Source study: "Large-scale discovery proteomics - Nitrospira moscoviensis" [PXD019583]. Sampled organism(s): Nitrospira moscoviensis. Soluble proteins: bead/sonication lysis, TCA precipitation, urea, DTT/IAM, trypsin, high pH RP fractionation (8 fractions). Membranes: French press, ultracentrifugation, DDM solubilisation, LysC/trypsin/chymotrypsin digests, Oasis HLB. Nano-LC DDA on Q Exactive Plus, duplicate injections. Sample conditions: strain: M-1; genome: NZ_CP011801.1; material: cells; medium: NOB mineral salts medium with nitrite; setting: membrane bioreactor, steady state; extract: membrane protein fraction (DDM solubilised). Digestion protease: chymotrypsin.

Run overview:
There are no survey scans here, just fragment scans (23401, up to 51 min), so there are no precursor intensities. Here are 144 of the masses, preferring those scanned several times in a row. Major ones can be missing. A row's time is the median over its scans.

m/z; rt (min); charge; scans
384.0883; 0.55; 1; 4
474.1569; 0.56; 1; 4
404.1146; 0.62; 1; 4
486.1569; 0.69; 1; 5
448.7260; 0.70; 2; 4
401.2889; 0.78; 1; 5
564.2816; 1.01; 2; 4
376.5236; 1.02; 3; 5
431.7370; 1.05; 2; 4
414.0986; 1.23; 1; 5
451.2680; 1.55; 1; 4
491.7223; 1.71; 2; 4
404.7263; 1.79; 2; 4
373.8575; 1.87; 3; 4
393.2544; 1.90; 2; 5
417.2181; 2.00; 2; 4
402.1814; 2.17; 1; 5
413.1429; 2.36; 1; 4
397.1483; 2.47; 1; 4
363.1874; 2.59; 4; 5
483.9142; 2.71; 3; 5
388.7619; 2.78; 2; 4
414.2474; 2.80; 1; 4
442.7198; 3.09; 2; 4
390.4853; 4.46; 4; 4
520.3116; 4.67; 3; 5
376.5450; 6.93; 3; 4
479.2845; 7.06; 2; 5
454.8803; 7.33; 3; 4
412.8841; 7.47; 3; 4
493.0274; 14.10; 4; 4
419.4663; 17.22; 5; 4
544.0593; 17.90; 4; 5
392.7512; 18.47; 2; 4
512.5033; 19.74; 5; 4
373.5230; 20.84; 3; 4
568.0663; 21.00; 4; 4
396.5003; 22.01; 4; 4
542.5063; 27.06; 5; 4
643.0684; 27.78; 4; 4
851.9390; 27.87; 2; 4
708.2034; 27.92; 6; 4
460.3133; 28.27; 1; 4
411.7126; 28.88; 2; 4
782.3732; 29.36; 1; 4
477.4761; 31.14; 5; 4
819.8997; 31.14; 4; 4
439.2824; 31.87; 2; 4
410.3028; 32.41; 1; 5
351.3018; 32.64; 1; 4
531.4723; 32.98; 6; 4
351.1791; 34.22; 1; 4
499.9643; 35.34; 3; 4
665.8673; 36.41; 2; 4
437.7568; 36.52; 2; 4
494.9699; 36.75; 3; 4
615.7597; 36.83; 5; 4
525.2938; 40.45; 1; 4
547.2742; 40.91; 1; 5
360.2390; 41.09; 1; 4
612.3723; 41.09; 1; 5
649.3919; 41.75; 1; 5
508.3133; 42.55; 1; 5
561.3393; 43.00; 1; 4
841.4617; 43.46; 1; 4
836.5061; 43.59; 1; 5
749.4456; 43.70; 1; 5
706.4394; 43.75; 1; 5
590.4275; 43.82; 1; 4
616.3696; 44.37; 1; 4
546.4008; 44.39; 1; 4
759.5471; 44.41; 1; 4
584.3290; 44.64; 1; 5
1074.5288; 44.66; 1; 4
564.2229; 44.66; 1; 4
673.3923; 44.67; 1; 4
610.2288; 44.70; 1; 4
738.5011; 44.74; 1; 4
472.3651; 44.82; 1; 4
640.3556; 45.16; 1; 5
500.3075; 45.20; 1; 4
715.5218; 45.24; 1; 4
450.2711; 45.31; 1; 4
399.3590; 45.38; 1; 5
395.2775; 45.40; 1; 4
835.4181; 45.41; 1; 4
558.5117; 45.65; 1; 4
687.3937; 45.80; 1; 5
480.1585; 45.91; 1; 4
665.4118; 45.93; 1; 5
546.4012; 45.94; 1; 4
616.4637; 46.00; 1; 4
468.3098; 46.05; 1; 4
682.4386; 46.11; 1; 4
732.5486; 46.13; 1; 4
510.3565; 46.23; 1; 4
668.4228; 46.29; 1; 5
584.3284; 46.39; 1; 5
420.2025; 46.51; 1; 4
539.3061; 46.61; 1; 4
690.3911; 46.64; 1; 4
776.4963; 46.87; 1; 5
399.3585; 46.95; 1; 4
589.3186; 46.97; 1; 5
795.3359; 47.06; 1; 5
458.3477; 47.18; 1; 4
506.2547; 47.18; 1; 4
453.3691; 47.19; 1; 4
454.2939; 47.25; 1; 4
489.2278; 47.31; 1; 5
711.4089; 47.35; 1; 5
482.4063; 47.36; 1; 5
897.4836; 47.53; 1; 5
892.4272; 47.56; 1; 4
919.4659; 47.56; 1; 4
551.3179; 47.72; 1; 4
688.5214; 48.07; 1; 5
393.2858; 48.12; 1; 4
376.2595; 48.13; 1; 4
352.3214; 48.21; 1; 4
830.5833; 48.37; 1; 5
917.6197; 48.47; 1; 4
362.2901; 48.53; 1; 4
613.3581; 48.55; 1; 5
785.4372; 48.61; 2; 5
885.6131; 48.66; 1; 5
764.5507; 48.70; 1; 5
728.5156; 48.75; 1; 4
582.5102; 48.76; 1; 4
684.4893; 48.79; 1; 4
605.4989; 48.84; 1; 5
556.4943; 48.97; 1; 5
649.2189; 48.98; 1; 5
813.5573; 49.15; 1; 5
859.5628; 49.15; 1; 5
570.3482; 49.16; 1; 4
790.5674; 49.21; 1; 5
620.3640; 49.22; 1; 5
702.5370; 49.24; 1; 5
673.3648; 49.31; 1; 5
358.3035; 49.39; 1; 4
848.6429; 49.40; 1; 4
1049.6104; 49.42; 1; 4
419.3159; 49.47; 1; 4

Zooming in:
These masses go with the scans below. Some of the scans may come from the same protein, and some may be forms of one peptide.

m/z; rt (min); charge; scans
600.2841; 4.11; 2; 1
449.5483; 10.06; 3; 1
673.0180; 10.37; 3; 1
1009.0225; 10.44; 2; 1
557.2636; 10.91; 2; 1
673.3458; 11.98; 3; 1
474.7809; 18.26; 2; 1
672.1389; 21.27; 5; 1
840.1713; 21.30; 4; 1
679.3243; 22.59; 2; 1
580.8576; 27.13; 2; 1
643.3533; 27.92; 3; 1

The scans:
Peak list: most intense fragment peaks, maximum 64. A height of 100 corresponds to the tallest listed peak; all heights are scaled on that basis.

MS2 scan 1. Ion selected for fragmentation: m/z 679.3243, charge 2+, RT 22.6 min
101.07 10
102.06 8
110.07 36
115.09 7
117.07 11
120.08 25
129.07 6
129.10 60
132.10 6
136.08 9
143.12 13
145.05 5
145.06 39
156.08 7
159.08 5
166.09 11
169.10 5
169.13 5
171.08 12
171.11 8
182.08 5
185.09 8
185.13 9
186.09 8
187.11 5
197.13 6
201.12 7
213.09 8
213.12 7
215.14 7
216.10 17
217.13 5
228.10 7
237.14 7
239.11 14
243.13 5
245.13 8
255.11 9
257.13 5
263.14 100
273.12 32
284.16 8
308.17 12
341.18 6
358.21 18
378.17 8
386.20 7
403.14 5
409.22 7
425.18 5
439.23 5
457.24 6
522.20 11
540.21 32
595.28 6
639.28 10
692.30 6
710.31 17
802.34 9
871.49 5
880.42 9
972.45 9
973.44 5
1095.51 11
Fragment assignments: 263.14 = y2, 145.06 = b2, 110.07 = Imm-H, 273.12 = b4, 120.08 = Imm-F, 358.21 = a5, 216.10 = b3, 239.11 = int. HT, 143.12 = int. GI-CO, 308.17 = int. AVH, 1095.51 = b12, 117.07 = a2, 166.09 = y1, 101.07 = int. GA-CO, 972.45 = y9, 802.34 = y7, 255.11 = b4-H2O, 185.13 = int. IA, 245.13 = a4, 102.06 = Imm-E, 378.17 = y3, 186.09 = int. GAG, 171.11 = int. GI, 185.09 = int. DP-CO, 213.09 = int. DP, 237.14 = int. VH, 386.20 = b5, 409.22 = int. AVHT, 129.07 = int. GA, 457.24 = b6, 403.14 = int. TGED, 159.08 = int. TG, 439.23 = b6-H2O, 425.18 = int. HTGE
Candidates, best first: {"SGAGIAVHTGEDPF": 0.50, "SGAGLAVHTGEDPF": 0.50}
Mass alone cannot separate the I and L versions.

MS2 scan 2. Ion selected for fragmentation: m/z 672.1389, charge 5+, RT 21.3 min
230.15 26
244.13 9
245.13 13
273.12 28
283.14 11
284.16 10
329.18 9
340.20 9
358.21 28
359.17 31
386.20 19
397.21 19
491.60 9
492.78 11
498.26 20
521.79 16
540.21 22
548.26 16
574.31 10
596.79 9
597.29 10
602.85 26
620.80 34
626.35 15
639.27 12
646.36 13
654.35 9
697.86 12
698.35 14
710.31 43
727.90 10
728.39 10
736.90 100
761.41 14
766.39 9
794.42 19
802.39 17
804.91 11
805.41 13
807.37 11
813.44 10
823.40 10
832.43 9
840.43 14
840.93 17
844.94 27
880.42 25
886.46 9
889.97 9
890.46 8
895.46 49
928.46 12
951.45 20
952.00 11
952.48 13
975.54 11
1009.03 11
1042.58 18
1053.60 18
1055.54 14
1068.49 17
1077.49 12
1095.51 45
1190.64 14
Fragment assignments: 736.90 = y13 2+, 895.46 = y16 2+, 1095.51 = b12, 359.17 = int. PFN, 358.21 = a5, 273.12 = b4, 844.94 = y15 2+, 230.15 = int. KT, 498.26 = y4, 397.21 = y3, 794.42 = b9, 386.20 = b5, 1053.60 = y9, 548.26 = b12 2+, 626.35 = y5, 1190.64 = y10, 245.13 = int. PF, 1077.49 = b12-H2O, 1009.03 = y18 2+, 952.00 = y17 2+, 283.14 = int. PNA, 727.90 = y13-H2O 2+, 728.39 = y13-NH3 2+, 491.60 = y13 3+, 329.18 = int. NIT, 886.46 = y16-H2O 2+
Candidates, best first: {"SGAGLAVHTGEDPFNITTDPNAHGKEIKTKSY selected as M+1": 0.45, "SGAGIAVHTGEDPFNITTDPNAHGKEIKTKSY selected as M+1": 0.45}
Mass alone cannot separate the I and L versions.

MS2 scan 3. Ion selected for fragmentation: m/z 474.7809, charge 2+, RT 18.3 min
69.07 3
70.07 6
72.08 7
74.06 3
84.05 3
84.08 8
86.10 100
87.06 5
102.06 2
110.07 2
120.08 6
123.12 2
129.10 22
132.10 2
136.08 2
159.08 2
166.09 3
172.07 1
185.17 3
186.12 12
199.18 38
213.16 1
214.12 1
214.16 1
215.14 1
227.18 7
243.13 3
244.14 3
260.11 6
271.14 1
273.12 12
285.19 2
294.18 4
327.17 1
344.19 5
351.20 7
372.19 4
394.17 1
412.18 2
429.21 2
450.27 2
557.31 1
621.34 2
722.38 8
Fragment assignments: 86.10 = Imm-L/I, 199.18 = a2, 273.12 = int. TGN, 186.12 = int. GK, 84.08 = Imm-K-NH3, 722.38 = y7, 72.08 = Imm-V, 351.20 = y3, 227.18 = b2, 120.08 = Imm-F, 87.06 = Imm-N, 294.18 = y2, 372.19 = int. TGNV, 166.09 = y1, 74.06 = Imm-T, 450.27 = y4, 621.34 = y6, 285.19 = int. VGK, 159.08 = int. TG, 271.14 = int. GNV, 172.07 = int. GN, 215.14 = int. IT, 214.12 = int. NV
Candidates, best first: {"IITGNVGKF": 0.99}

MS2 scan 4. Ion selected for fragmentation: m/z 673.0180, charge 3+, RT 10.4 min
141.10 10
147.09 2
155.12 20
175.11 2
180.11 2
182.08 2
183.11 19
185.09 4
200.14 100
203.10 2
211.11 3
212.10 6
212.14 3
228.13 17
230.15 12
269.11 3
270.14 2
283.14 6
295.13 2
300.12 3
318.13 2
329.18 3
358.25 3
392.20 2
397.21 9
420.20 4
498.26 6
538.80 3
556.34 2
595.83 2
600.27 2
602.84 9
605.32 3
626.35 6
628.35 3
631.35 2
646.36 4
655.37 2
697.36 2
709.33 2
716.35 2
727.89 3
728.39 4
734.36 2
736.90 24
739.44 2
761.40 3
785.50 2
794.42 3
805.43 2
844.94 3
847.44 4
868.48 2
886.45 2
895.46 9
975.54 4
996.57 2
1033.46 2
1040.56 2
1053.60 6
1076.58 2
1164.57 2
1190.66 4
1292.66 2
Fragment assignments: 200.14 = a2, 736.90 = y13 2+, 228.13 = b2, 230.15 = int. KT, 895.46 = y16 2+, 397.21 = y3, 212.10 = int. PN, 498.26 = y4, 626.35 = y5, 283.14 = int. PNA, 1053.60 = y9, 1190.66 = y10, 185.09 = int. TT-H2O, 420.20 = int. PNAH, 728.39 = y13-NH3 2+, 269.11 = y2, 212.14 = int. KT-H2O, 727.89 = y13-H2O 2+, 329.18 = b3, 358.25 = int. KTK, 300.12 = int. TTD-H2O, 844.94 = y15 2+, 211.11 = b2-NH3, 605.32 = int. PNAHGK, 739.44 = y6, 182.08 = y1, 175.11 = int. TT-CO, 868.48 = y7, 886.45 = y16-H2O 2+, 595.83 = y10 2+, 631.35 = y11 2+, 996.57 = y8, 318.13 = int. TTD, 203.10 = int. TT
Candidates, best first: {"NITTDPNAHGKEIKTKSY": 0.99}

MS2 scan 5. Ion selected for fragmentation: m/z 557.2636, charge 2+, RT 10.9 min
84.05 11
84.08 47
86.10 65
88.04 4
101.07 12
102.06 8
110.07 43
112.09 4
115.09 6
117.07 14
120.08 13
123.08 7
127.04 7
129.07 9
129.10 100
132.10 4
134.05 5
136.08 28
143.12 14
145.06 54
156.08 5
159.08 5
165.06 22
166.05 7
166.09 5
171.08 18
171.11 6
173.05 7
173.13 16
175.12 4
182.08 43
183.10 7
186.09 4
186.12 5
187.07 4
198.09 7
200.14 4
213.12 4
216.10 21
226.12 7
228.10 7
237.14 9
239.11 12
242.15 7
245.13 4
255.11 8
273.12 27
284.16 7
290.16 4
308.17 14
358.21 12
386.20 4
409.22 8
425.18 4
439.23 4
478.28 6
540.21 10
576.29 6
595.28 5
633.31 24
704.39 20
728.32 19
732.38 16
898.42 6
Fragment assignments: 86.10 = Imm-L/I, 145.06 = b2, 110.07 = Imm-H, 273.12 = b4, 216.10 = b3, 728.32 = y7, 308.17 = int. AVH, 117.07 = a2, 358.21 = a5, 84.05 = Imm-E-H2O, 540.21 = y5-H2O, 255.11 = b4-H2O, 102.06 = Imm-E, 409.22 = int. AVHT, 198.09 = b3-H2O, 242.15 = int. AGI, 134.05 = y1, 425.18 = int. HTGE, 245.13 = a4, 88.04 = Imm-D, 439.23 = b6-H2O, 186.09 = int. GAG, 386.20 = b5
Candidates, best first: {"SGAGIAVHTGED": 0.40, "SGAGLAVHTGED": 0.40}
Mass alone cannot separate the I and L versions.

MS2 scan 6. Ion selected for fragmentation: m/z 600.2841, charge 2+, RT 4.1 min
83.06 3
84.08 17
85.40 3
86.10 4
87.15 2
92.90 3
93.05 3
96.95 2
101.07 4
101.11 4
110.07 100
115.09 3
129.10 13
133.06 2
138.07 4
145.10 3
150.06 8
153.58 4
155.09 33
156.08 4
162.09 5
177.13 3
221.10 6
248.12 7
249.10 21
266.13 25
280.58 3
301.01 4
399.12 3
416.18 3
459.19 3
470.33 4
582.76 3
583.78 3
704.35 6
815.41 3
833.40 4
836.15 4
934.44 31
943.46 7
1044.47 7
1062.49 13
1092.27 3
Fragment assignments: 110.07 = Imm-H, 934.44 = y9, 266.13 = b2, 249.10 = b2-NH3, 1062.49 = y10, 150.06 = y1, 248.12 = b2-H2O, 704.35 = y7, 101.07 = Imm-Q, 833.40 = y8, 416.18 = int. TENA
Candidates, best first: {"HQTENARAAAM": 0.99}

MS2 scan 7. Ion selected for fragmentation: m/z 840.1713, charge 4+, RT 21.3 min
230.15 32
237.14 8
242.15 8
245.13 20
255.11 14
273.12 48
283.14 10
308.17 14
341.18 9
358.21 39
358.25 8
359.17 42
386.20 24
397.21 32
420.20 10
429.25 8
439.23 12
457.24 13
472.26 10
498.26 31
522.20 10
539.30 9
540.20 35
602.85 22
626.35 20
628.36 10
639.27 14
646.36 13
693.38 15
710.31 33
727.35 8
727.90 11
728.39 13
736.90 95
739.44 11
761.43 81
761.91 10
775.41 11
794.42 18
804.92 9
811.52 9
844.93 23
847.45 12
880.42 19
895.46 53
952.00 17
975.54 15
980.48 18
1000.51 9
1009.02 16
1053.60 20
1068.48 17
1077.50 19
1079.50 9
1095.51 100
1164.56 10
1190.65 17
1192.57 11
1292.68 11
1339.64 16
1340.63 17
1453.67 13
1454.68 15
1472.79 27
Fragment assignments: 1095.51 = b12, 736.90 = y13 2+, 895.46 = y16 2+, 273.12 = b4, 359.17 = int. PFN, 358.21 = a5, 230.15 = int. KT, 397.21 = y3, 498.26 = y4, 1472.79 = y13, 386.20 = b5, 844.93 = y15 2+, 245.13 = int. PF, 626.35 = y5, 1053.60 = y9, 1077.50 = b12-H2O, 980.48 = b11, 794.42 = b9, 952.00 = y17 2+, 1190.65 = y10, 1339.64 = b14, 1009.02 = y18 2+, 1454.68 = b15 M+1, 693.38 = b8, 255.11 = b4-H2O, 308.17 = int. AVH, 728.39 = y13-NH3 2+, 1453.67 = b15, 457.24 = b6, 439.23 = b6-H2O, 1192.57 = b13, 739.44 = y6, 283.14 = int. PNA, 420.20 = int. PNAH, 1164.56 = a13, 472.26 = int. PFNI, 1000.51 = y18-NH3 2+, 242.15 = int. AGL, 727.35 = b15 2+, 237.14 = int. VH, 429.25 = a6, 358.25 = int. KTK
Candidates, best first: {"SGAGLAVHTGEDPFNITTDPNAHGKEIKTKSY selected as M+2": 0.50, "SGAGIAVHTGEDPFNITTDPNAHGKEIKTKSY selected as M+2": 0.50}
Mass alone cannot separate the I and L versions.

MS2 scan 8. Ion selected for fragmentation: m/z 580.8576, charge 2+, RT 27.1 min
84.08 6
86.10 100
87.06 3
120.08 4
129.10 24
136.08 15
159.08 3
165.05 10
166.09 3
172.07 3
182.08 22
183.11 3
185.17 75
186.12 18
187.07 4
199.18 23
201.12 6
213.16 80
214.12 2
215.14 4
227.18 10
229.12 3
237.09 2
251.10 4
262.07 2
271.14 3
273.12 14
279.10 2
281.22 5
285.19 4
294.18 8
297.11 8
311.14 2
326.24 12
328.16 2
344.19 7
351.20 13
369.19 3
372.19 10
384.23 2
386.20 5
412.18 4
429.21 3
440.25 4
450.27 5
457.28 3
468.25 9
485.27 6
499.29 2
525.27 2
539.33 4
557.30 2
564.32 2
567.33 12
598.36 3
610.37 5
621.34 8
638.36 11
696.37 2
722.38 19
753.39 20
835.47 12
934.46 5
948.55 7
Against scan 3, this peptide measures about 212.15 Da heavier. The peaks in common include that scan's y1, y2, y3, y4, y6 and y7.
Fragment assignments: 86.10 = Imm-L/I, 213.16 = b2, 185.17 = a2, 199.18 = int. LI-CO, 722.38 = y7, 186.12 = int. GK, 273.12 = int. TGN, 351.20 = y3, 835.47 = y8, 326.24 = b3, 227.18 = int. LI, 372.19 = int. TGNV, 621.34 = y6, 294.18 = y2, 948.55 = y9, 84.08 = Imm-K-NH3, 386.20 = int. ITGN, 450.27 = y4, 120.08 = Imm-F, 215.14 = int. IT, 285.19 = int. VGK, 271.14 = int. GNV, 166.09 = y1, 172.07 = int. GN, 159.08 = int. TG, 87.06 = Imm-N, 328.16 = int. GNVG, 564.32 = y5, 214.12 = int. NV
Candidates, best first: {"VLIITGNVGKF": 0.99}

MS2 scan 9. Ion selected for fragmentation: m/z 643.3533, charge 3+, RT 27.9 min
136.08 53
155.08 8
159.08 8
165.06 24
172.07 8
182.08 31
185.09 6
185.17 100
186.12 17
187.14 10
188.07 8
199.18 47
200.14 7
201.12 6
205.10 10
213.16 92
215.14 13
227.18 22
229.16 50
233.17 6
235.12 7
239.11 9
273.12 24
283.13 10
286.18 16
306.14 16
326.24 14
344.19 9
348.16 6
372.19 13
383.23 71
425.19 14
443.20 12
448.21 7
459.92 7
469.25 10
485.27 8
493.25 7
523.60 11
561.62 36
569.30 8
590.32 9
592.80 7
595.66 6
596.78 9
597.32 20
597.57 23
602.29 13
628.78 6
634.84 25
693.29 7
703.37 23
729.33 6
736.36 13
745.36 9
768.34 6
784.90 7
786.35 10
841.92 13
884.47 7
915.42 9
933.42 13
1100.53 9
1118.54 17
Compared with scan 8, the neutral mass is about 767.34 Da heavier. Recurring here: scan 8's b2 and b3. Moved by the same mass: scan 8's y1 to 933.42 (y8 here), y3 to 1118.54 (y10 here).
Fragment assignments: 185.17 = a2, 213.16 = b2, 273.12 = int. TGN, 1118.54 = y10, 306.14 = y2, 326.24 = b3, 425.19 = y3-H2O, 933.42 = y8, 372.19 = int. TGNV, 736.36 = y14-H2O 2+, 443.20 = y3, 205.10 = y1, 786.35 = y7, 915.42 = y8-H2O, 745.36 = y14 2+, 1100.53 = y10-H2O, 729.33 = y6, 768.34 = y7-H2O
Candidates, best first: {"VLIITGNVGKFGTGQHTW": 0.99}

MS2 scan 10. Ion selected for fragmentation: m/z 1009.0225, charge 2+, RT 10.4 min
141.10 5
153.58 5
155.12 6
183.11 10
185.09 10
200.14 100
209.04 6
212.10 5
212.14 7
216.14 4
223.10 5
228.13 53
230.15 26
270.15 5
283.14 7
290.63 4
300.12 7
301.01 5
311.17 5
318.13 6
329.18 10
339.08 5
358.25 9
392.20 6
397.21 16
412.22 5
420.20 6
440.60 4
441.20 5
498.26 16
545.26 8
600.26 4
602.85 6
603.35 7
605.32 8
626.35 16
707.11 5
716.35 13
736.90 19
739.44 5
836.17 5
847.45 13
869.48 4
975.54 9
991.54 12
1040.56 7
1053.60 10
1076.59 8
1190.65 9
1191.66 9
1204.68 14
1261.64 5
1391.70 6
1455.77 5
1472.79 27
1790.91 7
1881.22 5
The same neutral mass as scan 4, in a different charge state and at about the same time. Shared peaks include that scan's b3, y3, y4, y5, y6, y9, y10 and y13 2+.
Fragment assignments: 200.14 = a2, 228.13 = b2, 1472.79 = y13, 230.15 = int. KT, 736.90 = y13 2+, 498.26 = y4, 626.35 = y5, 397.21 = y3, 1053.60 = y9, 329.18 = b3, 1191.66 = y10 M+1, 358.25 = int. KTK, 1190.65 = y10, 545.26 = b5, 605.32 = int. PNAHGK, 212.14 = int. KT-H2O, 300.12 = int. TTD-H2O, 283.14 = int. PNA, 318.13 = int. TTD, 1391.70 = b13, 420.20 = int. PNAH, 739.44 = y6, 212.10 = int. PN, 311.17 = b3-H2O, 1455.77 = y13-NH3, 412.22 = b4-H2O, 216.14 = int. KS
Candidates, best first: {"NITTDPNAHGKEIKTKSY": 0.99}

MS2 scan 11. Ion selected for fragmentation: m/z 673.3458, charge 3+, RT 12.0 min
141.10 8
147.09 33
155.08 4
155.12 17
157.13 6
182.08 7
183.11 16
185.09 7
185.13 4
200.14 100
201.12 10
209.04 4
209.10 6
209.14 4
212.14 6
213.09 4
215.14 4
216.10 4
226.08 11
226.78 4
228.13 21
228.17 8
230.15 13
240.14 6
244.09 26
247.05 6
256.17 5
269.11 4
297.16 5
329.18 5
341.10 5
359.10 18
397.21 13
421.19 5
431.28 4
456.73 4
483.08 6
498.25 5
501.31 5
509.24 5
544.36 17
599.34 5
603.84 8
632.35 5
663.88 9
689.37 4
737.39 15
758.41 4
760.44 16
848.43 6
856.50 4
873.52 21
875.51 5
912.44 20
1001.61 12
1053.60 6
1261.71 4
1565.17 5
Relative to scan 4, this peptide measures about 0.98 Da heavier. Recurring here: scan 4's b2, b3, y1, y2, y3, y4 and y9. Shifted by that mass, divided by the ion's charge: scan 4's y13 2+ to 737.39.
Fragment assignments: 200.14 = a2, 228.13 = b2, 737.39 = y13 2+, 397.21 = y3, 182.08 = y1, 1053.60 = y9, 329.18 = b3, 498.25 = y4, 421.19 = int. PN[Deamidated]AH, 1261.71 = y11, 269.11 = y2
Candidates, best first: {"NITTDPN[Deamidated]AHGKEIKTKSY": 0.90}

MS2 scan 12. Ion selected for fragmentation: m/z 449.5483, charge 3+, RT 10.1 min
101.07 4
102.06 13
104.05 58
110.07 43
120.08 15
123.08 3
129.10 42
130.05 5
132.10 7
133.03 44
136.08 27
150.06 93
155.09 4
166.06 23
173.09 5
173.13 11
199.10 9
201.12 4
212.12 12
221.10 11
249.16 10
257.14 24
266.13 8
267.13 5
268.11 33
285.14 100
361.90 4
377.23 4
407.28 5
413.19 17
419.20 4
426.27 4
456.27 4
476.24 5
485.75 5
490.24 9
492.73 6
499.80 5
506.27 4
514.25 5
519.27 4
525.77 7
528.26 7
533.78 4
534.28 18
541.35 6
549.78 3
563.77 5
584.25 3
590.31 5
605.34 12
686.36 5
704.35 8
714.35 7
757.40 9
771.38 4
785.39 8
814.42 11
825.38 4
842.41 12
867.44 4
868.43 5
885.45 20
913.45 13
Relative to scan 6, the neutral mass is about 147.07 Da heavier. The peaks in common include that scan's y1 and y7. Moved by the same mass: scan 6's b2 to 413.19 (b3 here).
Fragment assignments: 285.14 = b2, 150.06 = y1, 104.05 = Imm-M, 110.07 = Imm-H, 257.14 = a2, 413.19 = b3, 120.08 = Imm-F, 102.06 = Imm-E, 221.10 = y2, 704.35 = y7, 266.13 = int. HQ, 528.26 = b9 2+, 492.73 = b8 2+, 590.31 = y6, 563.77 = b10 2+, 267.13 = b2-H2O, 519.27 = y5, 101.07 = Imm-Q
Candidates, best first: {"FHQTENARAAAM": 0.99}

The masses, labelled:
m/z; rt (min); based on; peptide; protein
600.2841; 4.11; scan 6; HQTENARAAAM; Putative Nitrite oxidoreductase, alpha subunit (A0A0K2GJY5)
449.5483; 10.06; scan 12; FHQTENARAAAM; Putative Nitrite oxidoreductase, alpha subunit (A0A0K2GJY5)
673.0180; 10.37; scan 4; NITTDPNAHGKEIKTKSY; Putative Nitrite oxidoreductase, alpha subunit (A0A0K2GJY5)
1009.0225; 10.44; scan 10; NITTDPNAHGKEIKTKSY; Putative Nitrite oxidoreductase, alpha subunit (A0A0K2GJY5)
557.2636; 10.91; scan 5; SGAGIAVHTGED (I or L uncertain); Putative Nitrite oxidoreductase, alpha subunit (A0A0K2GJY5)
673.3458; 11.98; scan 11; NITTDPN[Deamidated]AHGKEIKTKSY; Putative Nitrite oxidoreductase, alpha subunit (A0A0K2GJY5)
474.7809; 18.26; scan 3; IITGNVGKF; Putative Nitrite oxidoreductase, alpha subunit (A0A0K2GJY5)
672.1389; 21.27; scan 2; SGAGLAVHTGEDPFNITTDPNAHGKEIKTKSY selected as M+1 (I or L uncertain); Putative Nitrite oxidoreductase, alpha subunit (A0A0K2GJY5)
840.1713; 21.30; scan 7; SGAGLAVHTGEDPFNITTDPNAHGKEIKTKSY selected as M+2 (I or L uncertain); Putative Nitrite oxidoreductase, alpha subunit (A0A0K2GJY5)
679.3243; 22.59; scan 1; SGAGIAVHTGEDPF (I or L uncertain); Putative Nitrite oxidoreductase, alpha subunit (A0A0K2GJY5)
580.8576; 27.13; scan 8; VLIITGNVGKF; Putative Nitrite oxidoreductase, alpha subunit (A0A0K2GJY5)
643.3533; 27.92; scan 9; VLIITGNVGKFGTGQHTW; Putative Nitrite oxidoreductase, alpha subunit (A0A0K2GJY5)

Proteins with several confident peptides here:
- Scans 1, 2, 3, 4, 5, 6, 7, 8, 9, 10, 11 and 12: 9 peptides of Putative Nitrite oxidoreductase, alpha subunit (NITMOv2_4538, A0A0K2GJY5). These scans cover residues 534-563 and 578-609 of its 1145 residues.